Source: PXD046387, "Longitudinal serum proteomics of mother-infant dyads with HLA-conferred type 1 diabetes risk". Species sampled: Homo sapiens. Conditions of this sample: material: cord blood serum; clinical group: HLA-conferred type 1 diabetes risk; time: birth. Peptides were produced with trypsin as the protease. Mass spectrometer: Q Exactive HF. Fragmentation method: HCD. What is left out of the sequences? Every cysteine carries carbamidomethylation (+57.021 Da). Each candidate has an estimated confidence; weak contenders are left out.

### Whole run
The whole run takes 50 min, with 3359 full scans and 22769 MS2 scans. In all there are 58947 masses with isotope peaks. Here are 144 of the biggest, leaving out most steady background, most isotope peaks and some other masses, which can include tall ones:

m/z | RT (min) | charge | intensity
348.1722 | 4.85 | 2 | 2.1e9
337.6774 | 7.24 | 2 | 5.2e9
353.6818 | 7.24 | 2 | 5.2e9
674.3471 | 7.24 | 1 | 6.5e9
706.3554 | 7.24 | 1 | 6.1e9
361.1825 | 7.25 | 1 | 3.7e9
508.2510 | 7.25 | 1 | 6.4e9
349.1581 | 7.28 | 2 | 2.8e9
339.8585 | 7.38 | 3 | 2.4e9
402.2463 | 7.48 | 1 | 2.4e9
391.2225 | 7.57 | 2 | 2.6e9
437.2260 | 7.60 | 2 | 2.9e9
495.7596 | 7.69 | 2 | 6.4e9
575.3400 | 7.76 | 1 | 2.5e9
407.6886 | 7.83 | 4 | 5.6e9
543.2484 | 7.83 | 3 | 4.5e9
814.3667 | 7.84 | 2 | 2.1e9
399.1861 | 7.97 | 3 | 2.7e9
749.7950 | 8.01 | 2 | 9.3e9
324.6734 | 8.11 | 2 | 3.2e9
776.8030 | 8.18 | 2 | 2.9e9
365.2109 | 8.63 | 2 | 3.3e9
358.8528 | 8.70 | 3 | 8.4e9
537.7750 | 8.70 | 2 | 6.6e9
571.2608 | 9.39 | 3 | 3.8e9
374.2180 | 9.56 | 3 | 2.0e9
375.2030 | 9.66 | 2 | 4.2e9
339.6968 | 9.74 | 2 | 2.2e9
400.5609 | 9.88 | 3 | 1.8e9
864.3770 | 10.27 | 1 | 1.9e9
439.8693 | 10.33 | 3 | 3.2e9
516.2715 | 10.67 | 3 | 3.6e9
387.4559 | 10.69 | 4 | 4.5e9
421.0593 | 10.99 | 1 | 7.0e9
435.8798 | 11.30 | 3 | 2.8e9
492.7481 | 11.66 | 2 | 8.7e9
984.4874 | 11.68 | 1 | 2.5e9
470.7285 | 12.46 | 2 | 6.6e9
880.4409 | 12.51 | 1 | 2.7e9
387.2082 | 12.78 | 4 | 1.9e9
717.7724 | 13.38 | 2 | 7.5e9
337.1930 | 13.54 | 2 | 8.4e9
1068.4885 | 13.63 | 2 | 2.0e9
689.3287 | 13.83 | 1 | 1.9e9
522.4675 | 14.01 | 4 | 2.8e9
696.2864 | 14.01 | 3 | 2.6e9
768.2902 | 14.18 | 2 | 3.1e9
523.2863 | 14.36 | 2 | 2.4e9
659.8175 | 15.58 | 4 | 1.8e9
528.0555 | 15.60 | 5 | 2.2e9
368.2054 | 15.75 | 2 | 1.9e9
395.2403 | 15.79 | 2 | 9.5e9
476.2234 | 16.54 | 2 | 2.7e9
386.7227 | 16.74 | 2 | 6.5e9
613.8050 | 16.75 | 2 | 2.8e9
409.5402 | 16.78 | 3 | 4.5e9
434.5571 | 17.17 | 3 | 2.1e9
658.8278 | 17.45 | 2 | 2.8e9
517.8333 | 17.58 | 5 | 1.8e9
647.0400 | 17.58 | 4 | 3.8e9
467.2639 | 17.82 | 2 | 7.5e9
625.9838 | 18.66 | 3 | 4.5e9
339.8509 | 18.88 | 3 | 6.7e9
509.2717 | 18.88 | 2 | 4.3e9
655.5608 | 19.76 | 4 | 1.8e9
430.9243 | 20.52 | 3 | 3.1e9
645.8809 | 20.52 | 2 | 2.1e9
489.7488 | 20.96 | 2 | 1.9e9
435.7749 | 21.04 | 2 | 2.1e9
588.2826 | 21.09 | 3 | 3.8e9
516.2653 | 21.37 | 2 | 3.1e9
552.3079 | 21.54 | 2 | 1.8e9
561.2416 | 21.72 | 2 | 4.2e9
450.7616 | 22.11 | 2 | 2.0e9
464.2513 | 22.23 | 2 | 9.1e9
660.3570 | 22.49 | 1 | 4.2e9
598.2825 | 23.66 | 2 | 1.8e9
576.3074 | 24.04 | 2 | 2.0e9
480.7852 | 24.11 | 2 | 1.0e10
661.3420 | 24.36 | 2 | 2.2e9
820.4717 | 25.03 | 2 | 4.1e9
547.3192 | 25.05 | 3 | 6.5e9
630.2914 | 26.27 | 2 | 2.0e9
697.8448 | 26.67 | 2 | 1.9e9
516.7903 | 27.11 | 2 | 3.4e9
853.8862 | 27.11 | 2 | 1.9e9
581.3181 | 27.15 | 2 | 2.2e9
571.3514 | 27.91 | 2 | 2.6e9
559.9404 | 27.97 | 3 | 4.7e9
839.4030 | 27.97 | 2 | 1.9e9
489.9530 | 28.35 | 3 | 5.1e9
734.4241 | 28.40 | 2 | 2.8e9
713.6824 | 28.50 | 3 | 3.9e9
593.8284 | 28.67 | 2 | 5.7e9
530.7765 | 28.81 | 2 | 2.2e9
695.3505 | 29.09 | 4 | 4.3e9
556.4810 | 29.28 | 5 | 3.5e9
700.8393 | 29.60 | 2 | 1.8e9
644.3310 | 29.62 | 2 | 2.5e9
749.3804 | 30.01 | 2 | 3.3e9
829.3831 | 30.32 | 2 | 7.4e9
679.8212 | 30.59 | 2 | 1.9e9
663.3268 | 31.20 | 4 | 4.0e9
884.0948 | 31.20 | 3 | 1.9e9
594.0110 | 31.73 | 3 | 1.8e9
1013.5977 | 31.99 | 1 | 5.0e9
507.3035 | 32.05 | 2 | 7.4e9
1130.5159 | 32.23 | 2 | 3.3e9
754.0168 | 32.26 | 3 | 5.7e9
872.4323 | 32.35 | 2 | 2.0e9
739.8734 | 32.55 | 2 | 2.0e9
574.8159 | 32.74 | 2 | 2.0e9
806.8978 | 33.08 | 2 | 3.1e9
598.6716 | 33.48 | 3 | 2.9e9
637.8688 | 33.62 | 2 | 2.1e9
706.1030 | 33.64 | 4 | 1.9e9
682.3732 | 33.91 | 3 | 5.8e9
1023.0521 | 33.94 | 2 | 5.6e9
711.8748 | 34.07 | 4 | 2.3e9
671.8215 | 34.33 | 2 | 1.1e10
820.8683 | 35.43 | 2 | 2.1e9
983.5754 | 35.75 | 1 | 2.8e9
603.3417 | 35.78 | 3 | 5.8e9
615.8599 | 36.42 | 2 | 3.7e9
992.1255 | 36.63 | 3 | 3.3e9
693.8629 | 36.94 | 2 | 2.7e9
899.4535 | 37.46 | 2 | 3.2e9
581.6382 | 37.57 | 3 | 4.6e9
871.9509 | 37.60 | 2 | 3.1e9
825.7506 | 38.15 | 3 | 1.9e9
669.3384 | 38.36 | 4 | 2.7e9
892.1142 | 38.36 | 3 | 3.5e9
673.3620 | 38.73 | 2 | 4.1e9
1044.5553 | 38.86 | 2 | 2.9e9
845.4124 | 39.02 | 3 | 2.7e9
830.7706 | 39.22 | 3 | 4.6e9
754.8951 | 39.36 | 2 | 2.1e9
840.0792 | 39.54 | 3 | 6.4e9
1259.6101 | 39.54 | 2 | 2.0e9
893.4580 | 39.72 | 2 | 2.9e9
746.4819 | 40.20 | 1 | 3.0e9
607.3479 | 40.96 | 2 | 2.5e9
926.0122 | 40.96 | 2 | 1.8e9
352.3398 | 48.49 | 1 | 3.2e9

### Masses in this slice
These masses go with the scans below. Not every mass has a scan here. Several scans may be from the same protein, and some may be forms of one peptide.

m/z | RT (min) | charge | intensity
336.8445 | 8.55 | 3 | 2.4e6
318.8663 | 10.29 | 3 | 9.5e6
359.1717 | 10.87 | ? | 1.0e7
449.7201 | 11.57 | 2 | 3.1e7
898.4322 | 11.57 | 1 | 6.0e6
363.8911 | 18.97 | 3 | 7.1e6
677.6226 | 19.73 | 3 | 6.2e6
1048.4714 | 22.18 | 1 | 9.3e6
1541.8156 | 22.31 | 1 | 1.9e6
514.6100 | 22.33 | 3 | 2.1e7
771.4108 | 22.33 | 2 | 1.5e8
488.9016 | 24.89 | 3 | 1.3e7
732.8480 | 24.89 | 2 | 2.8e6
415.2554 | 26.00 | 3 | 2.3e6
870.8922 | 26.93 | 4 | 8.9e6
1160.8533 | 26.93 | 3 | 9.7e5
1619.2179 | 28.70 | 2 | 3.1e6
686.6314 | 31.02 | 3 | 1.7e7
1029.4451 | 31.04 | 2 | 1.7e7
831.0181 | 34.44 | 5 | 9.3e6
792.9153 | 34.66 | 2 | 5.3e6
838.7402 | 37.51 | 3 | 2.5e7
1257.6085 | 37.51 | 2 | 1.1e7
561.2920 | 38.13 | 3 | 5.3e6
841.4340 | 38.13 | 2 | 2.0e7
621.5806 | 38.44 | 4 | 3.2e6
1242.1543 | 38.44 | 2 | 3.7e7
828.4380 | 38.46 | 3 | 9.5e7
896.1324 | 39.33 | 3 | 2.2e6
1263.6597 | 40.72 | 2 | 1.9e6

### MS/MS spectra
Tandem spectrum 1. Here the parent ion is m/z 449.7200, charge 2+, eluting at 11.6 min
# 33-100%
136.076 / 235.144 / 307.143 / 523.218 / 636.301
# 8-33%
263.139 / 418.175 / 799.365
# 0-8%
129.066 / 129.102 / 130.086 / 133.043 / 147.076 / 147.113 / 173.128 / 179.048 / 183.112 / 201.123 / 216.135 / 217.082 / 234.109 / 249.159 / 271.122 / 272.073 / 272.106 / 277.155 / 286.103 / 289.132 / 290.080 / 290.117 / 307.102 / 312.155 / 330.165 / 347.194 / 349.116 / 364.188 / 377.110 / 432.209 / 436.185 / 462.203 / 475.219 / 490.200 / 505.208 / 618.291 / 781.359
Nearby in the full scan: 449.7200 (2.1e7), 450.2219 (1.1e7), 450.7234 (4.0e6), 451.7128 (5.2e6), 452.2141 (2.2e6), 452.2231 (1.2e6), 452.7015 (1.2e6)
Rank 1: VYLSECK
Confidence: 99%
Peak assignments:
- 129.10: y1-H2O
- 130.09: y1-NH3
- 133.04: imm(C(cam))
- 136.08: imm(Y)
- 147.11: y1
- 173.13: internal LS-CO
- 183.11: internal LS-H2O
- 201.12: internal LS
- 217.08: internal SE
- 235.14: a2
- 249.16: internal YL-CO
- 263.14: b2
- 277.16: internal YL
- 289.13: y2-H2O
- 290.08: internal EC
- 290.12: y2-NH3
- 307.14: y2
- 312.16: internal LSE-H2O
- 330.17: internal LSE
- 364.19: internal YLS
- 377.11: internal SEC
- 418.18: y3-H2O
- 436.19: y3
- 490.20: internal LSEC
- 505.21: y4-H2O
- 523.22: y4
- 618.29: y5-H2O
- 636.30: y5
- 781.36: y6-H2O
- 799.37: y6

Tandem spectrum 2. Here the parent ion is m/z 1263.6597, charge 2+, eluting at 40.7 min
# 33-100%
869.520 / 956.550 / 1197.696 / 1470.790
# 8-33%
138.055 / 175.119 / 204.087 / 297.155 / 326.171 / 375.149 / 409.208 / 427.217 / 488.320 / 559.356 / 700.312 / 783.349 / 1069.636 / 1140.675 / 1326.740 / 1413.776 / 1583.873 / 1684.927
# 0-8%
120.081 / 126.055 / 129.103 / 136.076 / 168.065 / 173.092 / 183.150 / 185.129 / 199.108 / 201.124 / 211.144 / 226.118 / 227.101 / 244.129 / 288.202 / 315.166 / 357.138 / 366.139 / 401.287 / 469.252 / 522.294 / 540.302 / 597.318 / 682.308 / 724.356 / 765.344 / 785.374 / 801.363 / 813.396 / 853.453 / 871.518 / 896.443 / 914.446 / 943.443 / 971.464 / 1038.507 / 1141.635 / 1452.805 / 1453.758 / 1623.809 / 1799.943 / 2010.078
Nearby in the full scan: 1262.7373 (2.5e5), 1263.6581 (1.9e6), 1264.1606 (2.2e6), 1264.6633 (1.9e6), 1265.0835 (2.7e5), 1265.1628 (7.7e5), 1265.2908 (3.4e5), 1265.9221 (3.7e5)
Rank 1: [Carbamyl]-VTASDPLDTLGSEGALSPGGVASLLR
Confidence: 75%
Could also be: anything else (confidence 25%)
Peak assignments:
- 173.09: internal TA
- 175.12: y1
- 183.15: internal PL-CO
- 185.13: internal AL
- 201.12: internal LS
- 211.14: internal PL
- 226.12: b2-H2O
- 244.13: b2
- 288.20: y2
- 297.16: b3-H2O
- 315.17: b3
- 326.17: internal DPL
- 375.15: internal TASD
- 401.29: y3
- 427.22: internal PLDT
- 488.32: y4
- 540.30: internal PLDTL
- 559.36: y5
- 869.52: y9
- 943.44: b9
- 956.55: y10
- 1038.51: b10-H2O
- 1069.64: y11
- 1140.68: y12
- 1197.70: y13
- 1326.74: y14
- 1413.78: y15
- 1453.76: y16-NH3
- 1470.79: y16
- 1583.87: y17
- 1684.93: y18
- 1799.94: y19
- 2010.08: y21

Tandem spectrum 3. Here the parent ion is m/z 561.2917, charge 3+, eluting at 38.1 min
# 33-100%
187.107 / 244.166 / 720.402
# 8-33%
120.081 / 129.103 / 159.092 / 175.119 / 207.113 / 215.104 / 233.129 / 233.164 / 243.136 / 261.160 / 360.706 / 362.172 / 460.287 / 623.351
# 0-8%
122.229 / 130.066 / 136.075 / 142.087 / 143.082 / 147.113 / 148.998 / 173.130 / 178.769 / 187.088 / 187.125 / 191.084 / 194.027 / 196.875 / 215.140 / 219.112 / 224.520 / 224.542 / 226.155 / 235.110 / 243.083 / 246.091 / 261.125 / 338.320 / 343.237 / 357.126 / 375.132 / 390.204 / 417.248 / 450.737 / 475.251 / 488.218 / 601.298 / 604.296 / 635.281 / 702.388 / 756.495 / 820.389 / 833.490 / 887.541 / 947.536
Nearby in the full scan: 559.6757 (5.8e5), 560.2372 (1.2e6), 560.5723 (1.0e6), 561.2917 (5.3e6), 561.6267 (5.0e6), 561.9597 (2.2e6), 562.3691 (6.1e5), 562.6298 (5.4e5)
Rank 1: DVFLEMNIPYSVVR
Confidence: 99%
Peak assignments:
- 120.08: imm(F)
- 136.08: imm(Y)
- 175.12: y1
- 187.11: a2
- 215.10: b2
- 215.14: internal LE-CO
- 233.13: internal PY-CO
- 233.16: internal FL-CO
- 243.14: internal LE
- 246.09: internal MN
- 261.13: internal PY
- 261.16: internal FL
- 360.71: y6^2
- 362.17: b3
- 375.13: internal EMN
- 390.20: internal FLE
- 417.25: y7^2
- 460.29: y4
- 475.25: b4
- 488.22: internal LEMN
- 604.30: b5
- 623.35: y5
- 702.39: y6-H2O
- 720.40: y6
- 833.49: y7
- 947.54: y8

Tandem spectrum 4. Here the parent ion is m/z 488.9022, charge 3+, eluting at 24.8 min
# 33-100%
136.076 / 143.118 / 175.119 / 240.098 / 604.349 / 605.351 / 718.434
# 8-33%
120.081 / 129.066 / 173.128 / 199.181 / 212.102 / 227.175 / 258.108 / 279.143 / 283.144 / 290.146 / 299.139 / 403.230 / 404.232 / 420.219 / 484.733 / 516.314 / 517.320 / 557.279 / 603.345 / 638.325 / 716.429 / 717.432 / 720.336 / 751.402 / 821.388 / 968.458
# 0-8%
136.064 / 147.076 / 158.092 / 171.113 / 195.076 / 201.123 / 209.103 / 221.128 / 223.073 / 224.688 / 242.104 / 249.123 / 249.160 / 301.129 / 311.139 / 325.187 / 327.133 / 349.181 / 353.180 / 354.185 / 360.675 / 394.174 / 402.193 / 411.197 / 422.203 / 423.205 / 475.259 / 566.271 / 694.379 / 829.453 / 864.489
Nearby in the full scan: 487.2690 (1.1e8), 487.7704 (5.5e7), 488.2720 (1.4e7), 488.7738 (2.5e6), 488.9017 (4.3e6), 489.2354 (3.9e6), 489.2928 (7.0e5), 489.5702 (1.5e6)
Rank 1: GLYYFTYHASSR
Confidence: 99%
Peak assignments:
- 120.08: imm(F)
- 136.08: imm(Y)
- 143.12: a2
- 158.09: y1-NH3
- 171.11: b2
- 175.12: y1
- 279.14: y5^2
- 349.18: y3
- 360.68: y6^2
- 402.19: y7-H2O^2
- 411.20: y7^2
- 420.22: y4
- 484.73: y8^2
- 557.28: y5
- 566.27: y9^2
- 720.34: y6
- 821.39: y7
- 968.46: y8

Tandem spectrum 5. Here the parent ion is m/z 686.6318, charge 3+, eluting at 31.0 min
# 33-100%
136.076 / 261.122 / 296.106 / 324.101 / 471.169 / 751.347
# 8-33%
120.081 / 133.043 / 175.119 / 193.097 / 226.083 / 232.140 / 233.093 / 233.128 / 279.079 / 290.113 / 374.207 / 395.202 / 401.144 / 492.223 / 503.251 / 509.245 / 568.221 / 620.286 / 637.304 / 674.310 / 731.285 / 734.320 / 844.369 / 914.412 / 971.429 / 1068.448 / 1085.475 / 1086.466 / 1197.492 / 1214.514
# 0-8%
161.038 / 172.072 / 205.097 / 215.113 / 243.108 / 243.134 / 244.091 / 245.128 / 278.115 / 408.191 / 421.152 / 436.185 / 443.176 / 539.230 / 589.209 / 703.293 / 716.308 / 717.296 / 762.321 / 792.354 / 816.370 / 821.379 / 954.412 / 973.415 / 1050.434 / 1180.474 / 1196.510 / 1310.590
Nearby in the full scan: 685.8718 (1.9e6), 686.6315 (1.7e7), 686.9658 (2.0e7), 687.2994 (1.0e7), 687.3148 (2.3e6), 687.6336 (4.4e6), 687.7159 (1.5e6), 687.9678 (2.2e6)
Rank 1: CYFPYLENGYNQNYGR
Confidence: 99%
Peak assignments:
- 120.08: imm(F)
- 133.04: a1
- 136.08: imm(Y)
- 172.07: internal NG
- 175.12: y1
- 215.11: y2-NH3
- 226.08: internal EN-H2O
- 232.14: y2
- 233.13: internal PY-CO
- 243.11: internal NQ
- 243.13: internal LE
- 244.09: internal EN
- 245.13: internal FP
- 261.12: internal PY
- 278.12: internal YN
- 296.11: a2
- 324.10: b2
- 374.21: internal PYL
- 395.20: y3
- 408.19: internal YFP
- 443.18: a3
- 471.17: b3
- 492.22: y4-NH3
- 503.25: internal PYLE
- 509.25: y4
- 568.22: b4
- 637.30: y5
- 674.31: internal PYLENG
- 703.29: a5
- 731.29: b5
- 734.32: y6-NH3
- 751.35: y6
- 816.37: a6
- 844.37: b6
- 914.41: y7
- 954.41: y8-NH3
- 971.43: y8
- 973.42: b7
- 1068.45: y9-NH3
- 1085.48: y9
- 1196.51: y10-H2O
- 1197.49: y10-NH3
- 1214.51: y10

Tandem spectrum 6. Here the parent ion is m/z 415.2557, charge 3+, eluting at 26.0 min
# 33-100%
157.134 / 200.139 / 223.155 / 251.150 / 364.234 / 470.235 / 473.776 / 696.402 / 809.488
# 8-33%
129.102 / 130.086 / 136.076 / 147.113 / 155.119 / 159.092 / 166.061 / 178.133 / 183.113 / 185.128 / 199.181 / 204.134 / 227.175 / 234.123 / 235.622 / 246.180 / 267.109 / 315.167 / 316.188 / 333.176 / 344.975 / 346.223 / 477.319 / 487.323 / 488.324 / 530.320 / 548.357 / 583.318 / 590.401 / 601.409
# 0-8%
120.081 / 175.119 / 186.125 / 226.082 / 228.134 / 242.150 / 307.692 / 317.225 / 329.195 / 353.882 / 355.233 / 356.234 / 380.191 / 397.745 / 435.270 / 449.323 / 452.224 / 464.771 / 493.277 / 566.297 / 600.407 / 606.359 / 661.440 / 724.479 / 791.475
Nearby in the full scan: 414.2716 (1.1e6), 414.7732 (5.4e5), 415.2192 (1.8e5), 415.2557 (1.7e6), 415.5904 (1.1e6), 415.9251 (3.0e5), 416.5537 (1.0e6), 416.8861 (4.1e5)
Rank 1: ALLHLLLHEGK
Confidence: 99%
Peak assignments:
- 129.10: y1-H2O
- 130.09: y1-NH3
- 147.11: y1
- 157.13: a2
- 185.13: b2
- 186.13: y2-H2O
- 199.18: internal LL-CO
- 204.13: y2
- 223.16: internal LH-CO
- 227.18: internal LL
- 235.62: y4^2
- 251.15: internal LH
- 267.11: internal HE
- 315.17: y3-H2O
- 316.19: y8^3
- 333.18: y3
- 353.88: y9^3
- 364.23: internal LLH
- 380.19: internal LHE
- 435.27: b4
- 452.22: y4-H2O
- 464.77: y8-H2O^2
- 470.24: y4
- 473.78: y8^2
- 477.32: internal LLHL
- 493.28: internal LLHE
- 530.32: y9^2
- 548.36: b5
- 566.30: y5-NH3
- 583.32: y5
- 661.44: b6
- 696.40: y6
- 791.48: y7-H2O
- 809.49: y7

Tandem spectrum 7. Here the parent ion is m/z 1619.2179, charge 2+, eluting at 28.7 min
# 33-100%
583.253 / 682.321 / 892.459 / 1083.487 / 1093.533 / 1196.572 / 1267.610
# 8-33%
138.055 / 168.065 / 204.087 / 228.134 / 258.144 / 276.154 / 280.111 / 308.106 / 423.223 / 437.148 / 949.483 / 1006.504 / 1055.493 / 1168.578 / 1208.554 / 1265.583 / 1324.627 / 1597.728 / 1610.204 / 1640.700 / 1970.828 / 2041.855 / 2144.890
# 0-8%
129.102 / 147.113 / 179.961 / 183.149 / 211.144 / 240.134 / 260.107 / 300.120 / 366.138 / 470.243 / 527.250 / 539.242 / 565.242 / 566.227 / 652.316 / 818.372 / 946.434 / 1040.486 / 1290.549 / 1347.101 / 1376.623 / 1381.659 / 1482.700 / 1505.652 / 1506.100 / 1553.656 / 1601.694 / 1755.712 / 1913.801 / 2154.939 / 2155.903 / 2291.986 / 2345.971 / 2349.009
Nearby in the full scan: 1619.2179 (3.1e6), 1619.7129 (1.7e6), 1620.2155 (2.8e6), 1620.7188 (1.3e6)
Rank 1: VQSTELCAGHLAGGTDSCQGDSGGPLVCFEK
Confidence: 99%
Peak assignments:
- 129.10: y1-H2O
- 147.11: y1
- 183.15: internal PL-CO
- 211.14: internal PL
- 228.13: b2
- 258.14: y2-H2O
- 260.11: internal VC
- 276.15: y2
- 280.11: internal CF-CO
- 308.11: internal CF
- 423.22: y3
- 437.15: internal CFE
- 470.24: internal PLVC
- 527.25: b5-H2O
- 565.24: y4-H2O
- 566.23: y4-NH3
- 583.25: y4
- 682.32: y5
- 818.37: b7
- 892.46: y7
- 946.43: b9
- 949.48: y8
- 1006.50: y9
- 1055.49: a10
- 1083.49: b10
- 1093.53: y10
- 1168.58: a11
- 1196.57: b11
- 1208.55: y11
- 1265.58: y12
- 1267.61: b12
- 1290.55: y25^2
- 1324.63: b13
- 1347.10: y26^2
- 1376.62: y13-NH3
- 1381.66: b14
- 1482.70: b15
- 1505.65: y29^2
- 1553.66: y14
- 1597.73: b16
- 1610.20: precursor-H2O^2
- 1640.70: y15
- 1913.80: y18
- 1970.83: y19
- 2041.86: y20
- 2144.89: b21
- 2154.94: y21
- 2291.99: y22
- 2345.97: b24
- 2349.01: y23

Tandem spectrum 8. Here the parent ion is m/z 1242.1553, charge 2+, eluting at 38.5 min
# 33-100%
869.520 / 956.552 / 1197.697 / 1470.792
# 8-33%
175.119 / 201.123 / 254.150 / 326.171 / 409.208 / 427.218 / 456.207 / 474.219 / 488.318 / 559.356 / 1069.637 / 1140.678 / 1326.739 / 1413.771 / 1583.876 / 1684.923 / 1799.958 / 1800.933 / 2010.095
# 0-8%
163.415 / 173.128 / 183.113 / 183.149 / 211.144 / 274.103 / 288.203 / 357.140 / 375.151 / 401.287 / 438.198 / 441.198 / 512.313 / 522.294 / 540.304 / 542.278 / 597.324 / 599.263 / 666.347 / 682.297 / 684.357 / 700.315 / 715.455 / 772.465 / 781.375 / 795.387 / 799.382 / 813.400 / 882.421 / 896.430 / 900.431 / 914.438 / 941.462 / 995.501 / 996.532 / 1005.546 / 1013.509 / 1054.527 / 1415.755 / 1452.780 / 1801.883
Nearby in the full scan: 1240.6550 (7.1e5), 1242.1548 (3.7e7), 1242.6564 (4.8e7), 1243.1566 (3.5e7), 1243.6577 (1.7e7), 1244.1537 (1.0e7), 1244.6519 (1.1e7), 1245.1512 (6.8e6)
Rank 1: VTASDPLDTLGSEGALSPGGVASLLR
Confidence: 99%
Peak assignments:
- 173.13: a2
- 175.12: y1
- 183.11: b2-H2O
- 183.15: internal PL-CO
- 201.12: b2
- 211.14: internal PL
- 254.15: b3-H2O
- 274.10: internal ASD
- 288.20: y2
- 326.17: internal DPL
- 375.15: internal TASD
- 401.29: y3
- 427.22: internal PLDT
- 441.20: internal DPLD
- 456.21: b5-H2O
- 474.22: b5
- 488.32: y4
- 540.30: internal PLDTL
- 559.36: y5
- 597.32: internal PLDTLG
- 666.35: b7-H2O
- 684.36: b7
- 772.47: y8
- 781.38: b8-H2O
- 799.38: b8
- 869.52: y9
- 882.42: b9-H2O
- 900.43: b9
- 956.55: y10
- 995.50: b10-H2O
- 1005.55: y21^2
- 1013.51: b10
- 1069.64: y11
- 1140.68: y12
- 1197.70: y13
- 1326.74: y14
- 1413.77: y15
- 1452.78: y16-H2O
- 1470.79: y16
- 1583.88: y17
- 1684.92: y18
- 1799.96: y19
- 2010.10: y21

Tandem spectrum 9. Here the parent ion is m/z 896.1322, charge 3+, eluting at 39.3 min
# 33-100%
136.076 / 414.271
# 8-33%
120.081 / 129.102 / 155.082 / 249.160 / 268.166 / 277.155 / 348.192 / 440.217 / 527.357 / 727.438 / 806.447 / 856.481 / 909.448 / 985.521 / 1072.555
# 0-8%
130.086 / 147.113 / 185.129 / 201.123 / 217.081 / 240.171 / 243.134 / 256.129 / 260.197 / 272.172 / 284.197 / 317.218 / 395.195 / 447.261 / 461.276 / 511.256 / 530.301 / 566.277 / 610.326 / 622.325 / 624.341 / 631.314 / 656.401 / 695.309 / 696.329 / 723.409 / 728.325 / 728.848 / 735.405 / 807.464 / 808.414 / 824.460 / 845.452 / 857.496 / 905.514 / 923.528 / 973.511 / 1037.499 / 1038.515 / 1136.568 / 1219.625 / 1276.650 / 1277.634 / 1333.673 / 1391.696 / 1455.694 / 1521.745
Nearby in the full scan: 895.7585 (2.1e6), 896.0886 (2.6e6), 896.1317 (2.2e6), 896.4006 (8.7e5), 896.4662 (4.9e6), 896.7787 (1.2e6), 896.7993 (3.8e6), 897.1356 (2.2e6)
Rank 1: YLYIAVTVIESTGGFSEEAEIPGIK
Confidence: 99%
Peak assignments:
- 120.08: imm(F)
- 129.10: y1-H2O
- 130.09: y1-NH3
- 136.08: imm(Y)
- 147.11: y1
- 155.08: internal PG
- 185.13: internal IA
- 201.12: internal VT
- 217.08: internal ES
- 243.13: internal IE
- 249.16: a2
- 260.20: y2
- 268.17: internal IPG
- 277.16: b2
- 284.20: internal IAV
- 317.22: y3
- 348.19: internal YIA
- 414.27: y4
- 440.22: b3
- 447.26: internal YIAV
- 461.28: internal LYIA
- 527.36: y5
- 624.34: b5
- 656.40: y6
- 723.41: b6
- 727.44: y7
- 806.45: b7-H2O
- 824.46: b7
- 856.48: y8
- 905.51: b8-H2O
- 923.53: b8
- 985.52: y9
- 1072.56: y10
- 1219.63: y11
- 1276.65: y12
- 1333.67: y13
- 1521.75: y15

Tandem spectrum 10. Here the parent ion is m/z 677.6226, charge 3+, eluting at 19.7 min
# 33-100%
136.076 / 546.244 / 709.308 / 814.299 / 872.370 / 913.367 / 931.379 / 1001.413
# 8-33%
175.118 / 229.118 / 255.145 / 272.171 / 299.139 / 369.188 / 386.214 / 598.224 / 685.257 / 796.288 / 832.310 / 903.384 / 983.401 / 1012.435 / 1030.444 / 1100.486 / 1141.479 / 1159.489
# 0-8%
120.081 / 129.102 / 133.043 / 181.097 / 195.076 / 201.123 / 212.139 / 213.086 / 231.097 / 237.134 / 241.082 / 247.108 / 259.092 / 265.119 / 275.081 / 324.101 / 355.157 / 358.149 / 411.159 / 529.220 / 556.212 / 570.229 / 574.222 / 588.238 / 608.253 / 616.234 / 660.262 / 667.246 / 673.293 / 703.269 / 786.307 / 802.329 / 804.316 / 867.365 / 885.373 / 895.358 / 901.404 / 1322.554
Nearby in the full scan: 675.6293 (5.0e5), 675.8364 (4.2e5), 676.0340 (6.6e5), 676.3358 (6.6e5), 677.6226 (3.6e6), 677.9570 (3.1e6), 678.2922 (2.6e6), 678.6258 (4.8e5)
Rank 1: EEYGHSEVVEYYCNPR
Confidence: 99%
Peak assignments:
- 133.04: imm(C(cam))
- 136.08: imm(Y)
- 175.12: y1
- 201.12: internal EV-CO
- 229.12: internal EV
- 231.10: a2
- 241.08: b2-H2O
- 255.15: y2-NH3
- 259.09: b2
- 272.17: y2
- 275.08: internal CN
- 324.10: internal YC
- 355.16: y5^2
- 358.15: internal YGH
- 369.19: y3-NH3
- 386.21: y3
- 411.16: internal GHSE
- 529.22: y4-NH3
- 546.24: y4
- 588.24: a5
- 598.22: b5-H2O
- 616.23: b5
- 685.26: b6-H2O
- 703.27: b6
- 709.31: y5
- 804.32: a7
- 814.30: b7-H2O
- 832.31: b7
- 872.37: y6
- 903.38: a8
- 913.37: b8-H2O
- 931.38: b8
- 983.40: y7-H2O
- 1001.41: y7
- 1012.44: b9-H2O
- 1030.44: b9
- 1100.49: y8
- 1141.48: b10-H2O
- 1159.49: b10
- 1322.55: b11

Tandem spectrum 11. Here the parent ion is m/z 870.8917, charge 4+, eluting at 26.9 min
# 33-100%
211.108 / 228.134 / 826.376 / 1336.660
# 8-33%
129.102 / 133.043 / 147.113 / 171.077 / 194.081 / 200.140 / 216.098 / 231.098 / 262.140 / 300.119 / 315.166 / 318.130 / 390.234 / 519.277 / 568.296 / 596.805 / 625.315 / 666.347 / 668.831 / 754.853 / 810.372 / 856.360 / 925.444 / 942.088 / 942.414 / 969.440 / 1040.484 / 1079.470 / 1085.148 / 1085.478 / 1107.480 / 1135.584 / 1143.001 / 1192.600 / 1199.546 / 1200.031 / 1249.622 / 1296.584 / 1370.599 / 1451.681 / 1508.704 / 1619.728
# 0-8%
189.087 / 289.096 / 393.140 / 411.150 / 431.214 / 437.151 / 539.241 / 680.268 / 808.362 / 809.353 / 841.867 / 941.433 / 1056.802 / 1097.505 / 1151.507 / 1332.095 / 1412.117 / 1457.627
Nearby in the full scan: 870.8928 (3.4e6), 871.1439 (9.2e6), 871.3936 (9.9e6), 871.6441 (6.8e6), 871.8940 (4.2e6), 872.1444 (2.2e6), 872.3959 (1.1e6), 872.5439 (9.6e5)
Relative to scan 7, the neutral mass is about 243.12 Da heavier. Recurring here: scan 7's b2 and y1. Shifted by that mass: scan 7's y2 to 519.28 (y4 here), y3 to 666.35 (y5 here), y4 to 826.38 (y6 here), y5 to 925.44 (y7 here), y7 to 1135.58 (y9 here).
Rank 1: VQSTELCAGHLAGGTDSCQGDSGGPLVCFEKDK
Confidence: 99%
Peak assignments:
- 129.10: y1-H2O
- 133.04: imm(C(cam))
- 147.11: y1
- 171.08: internal ST-H2O
- 189.09: internal ST
- 200.14: a2
- 211.11: b2-NH3
- 216.10: internal QS
- 228.13: b2
- 231.10: internal TE
- 262.14: y2
- 289.10: internal CQ
- 300.12: internal STE-H2O
- 315.17: b3
- 318.13: internal STE
- 390.23: y3
- 431.21: internal STEL
- 437.15: internal CFE
- 519.28: y4
- 568.30: y9^2
- 596.81: y10^2
- 625.32: y11^2
- 666.35: y5
- 668.83: y12^2
- 754.85: y14^2
- 808.36: y6-H2O
- 809.35: y6-NH3
- 810.37: y15-NH3^2
- 826.38: y6
- 925.44: y7
- 942.41: y17^2
- 1085.15: y31^3
- 1085.48: y31^3 iso1
- 1107.48: y21^2
- 1135.58: y9
- 1143.00: y22^2
- 1192.60: y10
- 1199.55: y23^2
- 1249.62: y11
- 1296.58: y25^2
- 1332.10: y26^2
- 1336.66: y12
- 1412.12: y27^2
- 1451.68: y13
- 1508.70: y14
- 1619.73: y15-NH3

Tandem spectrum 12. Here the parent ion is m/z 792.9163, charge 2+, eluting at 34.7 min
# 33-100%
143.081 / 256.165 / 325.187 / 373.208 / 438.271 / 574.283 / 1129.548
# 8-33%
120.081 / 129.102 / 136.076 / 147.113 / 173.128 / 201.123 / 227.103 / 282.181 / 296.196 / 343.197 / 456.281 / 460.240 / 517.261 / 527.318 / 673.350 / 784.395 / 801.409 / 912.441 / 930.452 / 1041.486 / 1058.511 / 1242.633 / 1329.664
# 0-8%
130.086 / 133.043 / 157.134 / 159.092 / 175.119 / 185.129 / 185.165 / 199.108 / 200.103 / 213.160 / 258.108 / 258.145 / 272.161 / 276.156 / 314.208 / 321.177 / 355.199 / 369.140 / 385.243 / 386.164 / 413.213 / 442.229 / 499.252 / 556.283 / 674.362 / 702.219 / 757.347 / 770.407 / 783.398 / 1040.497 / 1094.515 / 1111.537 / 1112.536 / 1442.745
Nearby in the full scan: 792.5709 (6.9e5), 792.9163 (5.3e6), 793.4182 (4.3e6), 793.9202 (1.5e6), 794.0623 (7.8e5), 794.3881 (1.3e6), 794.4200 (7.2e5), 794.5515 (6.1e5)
Rank 1: [Carbamyl]-VLSLAQEQVGGSPEK
Confidence: 90%
Peak assignments:
- 129.10: y1-H2O
- 130.09: y1-NH3
- 143.08: b1
- 147.11: y1
- 157.13: internal LA-CO
- 173.13: internal LS-CO
- 185.13: internal LA
- 199.11: internal PE-CO
- 200.10: internal AQ
- 201.12: internal LS
- 227.10: internal PE
- 256.17: b2
- 258.11: internal QE
- 258.15: y2-H2O
- 272.16: internal SLA
- 276.16: y2
- 296.20: internal LSL-H2O
- 314.21: internal LSL
- 325.19: b3-H2O
- 343.20: b3
- 355.20: y3-H2O
- 373.21: y3
- 385.24: internal LSLA
- 386.16: internal QEQ
- 438.27: b4-H2O
- 442.23: y4-H2O
- 456.28: b4
- 460.24: y4
- 499.25: y5-H2O
- 517.26: y5
- 527.32: b5
- 574.28: y6
- 673.35: y7
- 783.40: y8-H2O
- 784.40: precursor-NH3^2
- 801.41: y8
- 912.44: y9-H2O
- 930.45: y9
- 1040.50: y10-H2O
- 1041.49: y10-NH3
- 1058.51: y10
- 1111.54: y11-H2O
- 1112.54: y11-H2O iso1
- 1129.55: y11
- 1242.63: y12
- 1329.66: y13
- 1442.75: y14

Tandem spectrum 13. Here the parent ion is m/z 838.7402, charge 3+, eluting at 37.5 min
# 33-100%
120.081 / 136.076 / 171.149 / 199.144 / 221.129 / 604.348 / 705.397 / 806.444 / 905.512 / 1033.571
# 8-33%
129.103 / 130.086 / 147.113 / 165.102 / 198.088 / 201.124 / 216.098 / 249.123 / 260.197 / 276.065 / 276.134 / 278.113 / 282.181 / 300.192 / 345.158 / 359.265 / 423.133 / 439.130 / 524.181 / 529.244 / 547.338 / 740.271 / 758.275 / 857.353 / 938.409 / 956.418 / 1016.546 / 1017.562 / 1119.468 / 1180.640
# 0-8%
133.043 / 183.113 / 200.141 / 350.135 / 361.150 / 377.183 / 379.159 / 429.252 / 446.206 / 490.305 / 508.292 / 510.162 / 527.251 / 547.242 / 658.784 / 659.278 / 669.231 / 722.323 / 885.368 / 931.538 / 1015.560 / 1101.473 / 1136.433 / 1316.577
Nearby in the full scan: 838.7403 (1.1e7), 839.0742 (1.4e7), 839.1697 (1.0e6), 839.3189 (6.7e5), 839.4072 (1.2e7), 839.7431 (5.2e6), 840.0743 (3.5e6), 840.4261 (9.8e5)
Rank 1: VVTFCDYAYNTFQVTTGGMVLK
Confidence: 99%
Peak assignments:
- 120.08: imm(F)
- 129.10: y1-H2O
- 130.09: y1-NH3
- 133.04: imm(C(cam))
- 136.08: imm(Y)
- 147.11: y1
- 171.15: a2
- 183.11: internal VT-H2O
- 198.09: internal NT-H2O
- 199.14: b2
- 201.12: internal VT
- 216.10: internal NT
- 221.13: internal TF-CO
- 249.12: internal TF
- 260.20: y2
- 276.07: internal CD
- 276.13: internal FQ
- 278.11: internal YN
- 282.18: b3-H2O
- 300.19: b3
- 345.16: internal GGMV
- 350.14: internal DYA
- 359.27: y3
- 361.15: internal YNT-H2O
- 377.18: internal TFQ
- 379.16: internal YNT
- 423.13: internal FCD
- 429.25: b4-H2O
- 439.13: internal CDY
- 490.31: y4
- 510.16: internal CDYA
- 524.18: internal TFCD
- 604.35: y6
- 705.40: y7
- 722.32: b6
- 806.44: y8
- 905.51: y9
- 938.41: b8-H2O
- 956.42: b8
- 1015.56: y10-H2O
- 1016.55: y10-NH3
- 1033.57: y10
- 1101.47: b9-H2O
- 1180.64: y11

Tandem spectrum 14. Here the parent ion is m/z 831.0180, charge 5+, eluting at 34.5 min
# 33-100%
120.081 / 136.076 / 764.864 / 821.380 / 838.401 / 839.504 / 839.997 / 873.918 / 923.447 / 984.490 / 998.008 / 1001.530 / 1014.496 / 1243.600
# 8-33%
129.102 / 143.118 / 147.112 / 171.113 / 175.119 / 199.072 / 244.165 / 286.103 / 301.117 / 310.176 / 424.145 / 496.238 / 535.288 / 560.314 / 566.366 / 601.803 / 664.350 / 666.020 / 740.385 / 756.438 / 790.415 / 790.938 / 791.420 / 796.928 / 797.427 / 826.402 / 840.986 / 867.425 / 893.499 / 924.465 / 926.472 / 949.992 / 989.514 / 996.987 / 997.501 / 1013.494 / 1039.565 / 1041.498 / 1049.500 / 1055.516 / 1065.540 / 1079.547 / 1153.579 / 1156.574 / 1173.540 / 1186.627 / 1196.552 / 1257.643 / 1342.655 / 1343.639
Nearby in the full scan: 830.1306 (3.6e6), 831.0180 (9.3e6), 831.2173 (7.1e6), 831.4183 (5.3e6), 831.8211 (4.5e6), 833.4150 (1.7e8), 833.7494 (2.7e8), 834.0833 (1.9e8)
Rank 1: R[Deamidated]TLTSVSVFVDHHLAPSFYFVAFYYHGDHPVANSLR
Confidence: 30%
Could also be: RTLTSVSVFVDHHLAPSFYFVAFYYHGDHPVANSLR as its M+1 isotope (confidence 5%); anything else (confidence 65%)
The extra dalton could be deamidation or an isotope peak.
Peak assignments (best match):
- 120.08: imm(F)
- 136.08: imm(Y)
- 175.12: y1
- 601.80: y11^2
- 666.02: b18^3
- 756.44: y7
- 764.86: y13^2
- 797.43: b14^2
- 838.40: y14^2
- 873.92: y15^2
- 893.50: y8
- 923.45: y16^2
- 989.51: b18-H2O^2
- 996.99: y17^2
- 1065.54: y10
- 1153.58: b20^2

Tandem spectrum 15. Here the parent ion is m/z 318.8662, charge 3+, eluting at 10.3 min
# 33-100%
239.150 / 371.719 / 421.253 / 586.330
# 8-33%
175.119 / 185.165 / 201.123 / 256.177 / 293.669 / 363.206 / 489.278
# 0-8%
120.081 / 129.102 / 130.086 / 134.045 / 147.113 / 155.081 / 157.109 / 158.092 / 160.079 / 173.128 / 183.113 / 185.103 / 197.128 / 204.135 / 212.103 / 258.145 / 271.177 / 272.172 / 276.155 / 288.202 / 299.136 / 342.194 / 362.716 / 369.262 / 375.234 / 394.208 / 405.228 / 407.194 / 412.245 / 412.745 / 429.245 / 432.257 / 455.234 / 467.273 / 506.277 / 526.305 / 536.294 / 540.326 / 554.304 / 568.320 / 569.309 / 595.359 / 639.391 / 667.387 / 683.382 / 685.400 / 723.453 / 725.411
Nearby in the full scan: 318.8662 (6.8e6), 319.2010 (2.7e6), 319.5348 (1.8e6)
Rank 1: IRVPLGGSR
Confidence: 98%
Peak assignments:
- 157.11: y1-H2O
- 158.09: y1-NH3
- 175.12: y1
- 197.13: internal VP
- 256.18: internal RV
- 293.67: y6^2
- 369.26: b3
- 412.25: y8-H2O^2
- 412.75: y8-NH3^2
- 421.25: y8^2
- 489.28: y5
- 568.32: y6-H2O
- 569.31: y6-NH3
- 586.33: y6
- 667.39: y7-H2O
- 685.40: y7

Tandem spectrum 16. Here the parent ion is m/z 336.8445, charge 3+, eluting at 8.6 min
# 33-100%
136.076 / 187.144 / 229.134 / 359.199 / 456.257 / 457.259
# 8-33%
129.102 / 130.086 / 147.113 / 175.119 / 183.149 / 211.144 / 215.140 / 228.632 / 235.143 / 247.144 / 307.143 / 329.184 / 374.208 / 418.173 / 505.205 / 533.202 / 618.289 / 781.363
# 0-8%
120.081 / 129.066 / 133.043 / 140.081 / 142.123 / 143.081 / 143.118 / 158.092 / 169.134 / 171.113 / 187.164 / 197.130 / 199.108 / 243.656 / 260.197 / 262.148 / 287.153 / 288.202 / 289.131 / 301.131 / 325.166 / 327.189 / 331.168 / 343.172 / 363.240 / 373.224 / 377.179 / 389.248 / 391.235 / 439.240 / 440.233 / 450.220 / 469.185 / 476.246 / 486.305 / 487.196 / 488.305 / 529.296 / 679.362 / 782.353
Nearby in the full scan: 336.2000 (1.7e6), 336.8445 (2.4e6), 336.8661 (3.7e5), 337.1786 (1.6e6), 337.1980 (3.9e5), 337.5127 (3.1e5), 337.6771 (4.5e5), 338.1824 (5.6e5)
Rank 1: KVYLSE[Dehydrated]CK
Confidence: 60%
Could also be: KVYLS[Dehydrated]ECK (confidence 30%)
Same sequence; the site is what is uncertain.
Peak assignments (best match):
- 129.10: y1-H2O
- 130.09: y1-NH3
- 133.04: imm(C(cam))
- 136.08: imm(Y)
- 147.11: y1
- 211.14: b2-NH3
- 243.66: b4-H2O^2
- 289.13: y2-H2O
- 301.13: y5-NH3^2
- 307.14: y2
- 331.17: precursor-NH3^3
- 363.24: a3
- 373.22: b3-H2O
- 374.21: b3-NH3
- 391.24: b3
- 418.17: y3
- 486.31: b4-H2O
- 487.20: y4-H2O
- 505.21: y4
- 618.29: y5
- 781.36: y6

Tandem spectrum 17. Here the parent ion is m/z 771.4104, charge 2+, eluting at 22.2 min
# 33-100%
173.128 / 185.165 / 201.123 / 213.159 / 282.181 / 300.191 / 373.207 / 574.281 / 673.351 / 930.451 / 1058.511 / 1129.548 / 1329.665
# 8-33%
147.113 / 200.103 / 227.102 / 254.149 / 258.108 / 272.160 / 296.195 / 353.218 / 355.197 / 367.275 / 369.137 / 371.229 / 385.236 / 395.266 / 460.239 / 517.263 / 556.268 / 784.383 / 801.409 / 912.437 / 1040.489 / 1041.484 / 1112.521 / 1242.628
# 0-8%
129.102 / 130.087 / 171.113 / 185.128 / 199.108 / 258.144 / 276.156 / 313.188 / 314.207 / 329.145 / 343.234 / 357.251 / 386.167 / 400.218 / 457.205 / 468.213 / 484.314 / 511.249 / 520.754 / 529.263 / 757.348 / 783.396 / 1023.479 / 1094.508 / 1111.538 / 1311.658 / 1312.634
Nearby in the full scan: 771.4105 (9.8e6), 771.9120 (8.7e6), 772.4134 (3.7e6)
Relative to scan 12, the neutral mass is about 43.01 Da lighter. Shared peaks include scan 12's y6, y7, y8, y9, y10, y11, y12 and y13. Moved by the same mass: that scan's b2 to 213.16, b3 to 300.19, b5 to 484.31.
Rank 1: VLSLAQEQVGGSPEK
Confidence: 99%
Peak assignments:
- 129.10: y1-H2O
- 130.09: y1-NH3
- 147.11: y1
- 173.13: internal LS-CO
- 185.13: internal LA
- 185.17: a2
- 199.11: internal PE-CO
- 200.10: internal AQ
- 201.12: internal LS
- 213.16: b2
- 227.10: internal PE
- 254.15: internal SLA-H2O
- 258.11: internal QE
- 258.14: y2-H2O
- 272.16: internal SLA
- 276.16: y2
- 282.18: b3-H2O
- 296.20: internal LSL-H2O
- 300.19: b3
- 313.19: internal LAQ
- 314.21: internal LSL
- 329.15: internal AQE
- 355.20: y3-H2O
- 373.21: y3
- 386.17: internal QEQ
- 395.27: b4-H2O
- 400.22: internal SLAQ
- 457.21: internal AQEQ
- 460.24: y4
- 484.31: b5
- 517.26: y5
- 520.75: y10-H2O^2
- 556.27: y6-H2O
- 574.28: y6
- 673.35: y7
- 783.40: y8-H2O
- 784.38: y8-NH3
- 801.41: y8
- 912.44: y9-H2O
- 930.45: y9
- 1041.48: y10-NH3
- 1058.51: y10
- 1111.54: y11-H2O
- 1112.52: y11-NH3
- 1129.55: y11
- 1242.63: y12
- 1311.66: y13-H2O
- 1312.63: y13-NH3
- 1329.67: y13

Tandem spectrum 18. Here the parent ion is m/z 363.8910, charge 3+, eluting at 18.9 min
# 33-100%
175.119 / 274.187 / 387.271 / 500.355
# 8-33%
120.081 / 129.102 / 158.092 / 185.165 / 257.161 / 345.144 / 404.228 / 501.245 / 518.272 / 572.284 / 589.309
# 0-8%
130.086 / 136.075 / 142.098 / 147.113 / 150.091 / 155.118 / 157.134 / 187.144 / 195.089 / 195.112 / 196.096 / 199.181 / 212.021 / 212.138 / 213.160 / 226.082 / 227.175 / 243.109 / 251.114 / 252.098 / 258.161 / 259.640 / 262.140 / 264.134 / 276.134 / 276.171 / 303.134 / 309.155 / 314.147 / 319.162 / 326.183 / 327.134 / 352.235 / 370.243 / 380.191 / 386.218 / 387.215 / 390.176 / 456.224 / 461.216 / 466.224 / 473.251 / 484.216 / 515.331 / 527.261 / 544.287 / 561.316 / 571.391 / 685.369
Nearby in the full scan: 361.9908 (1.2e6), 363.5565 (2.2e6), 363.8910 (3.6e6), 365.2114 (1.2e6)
Rank 1: HPPEKLLVR as its M+1 isotope
Confidence: 90%
Could also be: GFLDRLLVR as its M+1 isotope (confidence 5%)
More than one peptide fits the precursor and some of the fragments.
Peak assignments (best match):
- 158.09: y1-NH3
- 175.12: y1
- 185.17: internal LV-CO
- 195.11: internal PP
- 199.18: internal LL-CO
- 213.16: internal LV
- 227.18: internal LL
- 257.16: y2-NH3
- 274.19: y2
- 370.24: y3-NH3
- 387.27: y3
- 461.22: b4
- 500.36: y4
- 561.32: a5
- 572.28: b5-NH3
- 589.31: b5
- 685.37: b6-NH3

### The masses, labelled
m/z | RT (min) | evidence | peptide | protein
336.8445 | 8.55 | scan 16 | KVYLSE[Dehydrated]CK (site uncertain) | PLG
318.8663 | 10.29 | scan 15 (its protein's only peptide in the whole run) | IRVPLGGSR | ARL4D (rests on one peptide)
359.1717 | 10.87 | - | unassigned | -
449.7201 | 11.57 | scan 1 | VYLSECK | PLG
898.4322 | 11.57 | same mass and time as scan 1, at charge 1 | VYLSECK | PLG
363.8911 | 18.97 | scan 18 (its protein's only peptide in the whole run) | HPPEKLLVR as its M+1 isotope | HSPA12B (rests on one peptide)
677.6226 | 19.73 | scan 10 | EEYGHSEVVEYYCNPR | CFH
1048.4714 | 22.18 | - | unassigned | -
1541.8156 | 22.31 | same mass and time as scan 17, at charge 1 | VLSLAQEQVGGSPEK | C4B (or a close relative)
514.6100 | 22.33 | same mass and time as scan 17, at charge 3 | VLSLAQEQVGGSPEK | C4B (or a close relative)
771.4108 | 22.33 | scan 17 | VLSLAQEQVGGSPEK | C4B (or a close relative)
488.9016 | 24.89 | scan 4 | GLYYFTYHASSR | C1QB
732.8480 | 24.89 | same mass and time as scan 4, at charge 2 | GLYYFTYHASSR | C1QB
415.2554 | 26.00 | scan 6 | ALLHLLLHEGK | C4B (or a close relative)
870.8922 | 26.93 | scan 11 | VQSTELCAGHLAGGTDSCQGDSGGPLVCFEKDK | PLG
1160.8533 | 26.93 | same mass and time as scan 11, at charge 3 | VQSTELCAGHLAGGTDSCQGDSGGPLVCFEKDK | PLG
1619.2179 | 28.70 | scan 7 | VQSTELCAGHLAGGTDSCQGDSGGPLVCFEK | PLG
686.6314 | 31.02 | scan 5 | CYFPYLENGYNQNYGR | CFH (or a close relative)
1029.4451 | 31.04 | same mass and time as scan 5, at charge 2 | CYFPYLENGYNQNYGR | CFH (or a close relative)
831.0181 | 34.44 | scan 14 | R[Deamidated]TLTSVSVFVDHHLAPSFYFVAFYYHGDHPVANSLR (only a guess) | C4B (or a close relative), if the peptide is right
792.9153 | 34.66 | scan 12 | [Carbamyl]-VLSLAQEQVGGSPEK | C4B (or a close relative)
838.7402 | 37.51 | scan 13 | VVTFCDYAYNTFQVTTGGMVLK | C1QB
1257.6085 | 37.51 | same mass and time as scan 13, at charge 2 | VVTFCDYAYNTFQVTTGGMVLK | C1QB
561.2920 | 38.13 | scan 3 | DVFLEMNIPYSVVR | C5
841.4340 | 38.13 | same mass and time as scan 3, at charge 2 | DVFLEMNIPYSVVR | C5
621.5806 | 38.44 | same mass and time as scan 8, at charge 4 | VTASDPLDTLGSEGALSPGGVASLLR | C4B (or a close relative)
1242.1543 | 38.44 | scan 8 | VTASDPLDTLGSEGALSPGGVASLLR | C4B (or a close relative)
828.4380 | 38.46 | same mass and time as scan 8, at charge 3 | VTASDPLDTLGSEGALSPGGVASLLR | C4B (or a close relative)
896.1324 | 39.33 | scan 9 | YLYIAVTVIESTGGFSEEAEIPGIK | C5
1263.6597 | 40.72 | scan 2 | [Carbamyl]-VTASDPLDTLGSEGALSPGGVASLLR (uncertain) | C4B (or a close relative), if the peptide is right

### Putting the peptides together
- Scans 1, 7, 11 and 16: 4 peptides of Plasminogen (PLG, P00747). These scans cover residues 97-104 and 739-771 of its 810 residues.
- Scans 3 and 9: 2 peptides of Complement C5 (C5, P01031). These scans cover residues 322-346 and 822-835 of its 1676 residues.
- Scans 4 and 13: 2 peptides of Complement C1q subcomponent subunit B (C1QB, P02746). These scans cover residues 166-177 and 194-215 of its 253 residues.
- Scans 5 and 10: 2 peptides of Complement factor H (CFH, P08603). These scans cover residues 389-404 and 647-662 of its 1231 residues. 1 of the peptides could also come from a close relative.
- Scans 6, 8, 12 and 17: 3 peptides of Complement C4-B (C4B, P0C0L5). These scans cover residues 980-1005, 1085-1099 and 1268-1278 of its 1744 residues. Each could also come from a close relative. Scans 2 and 14 may belong here too.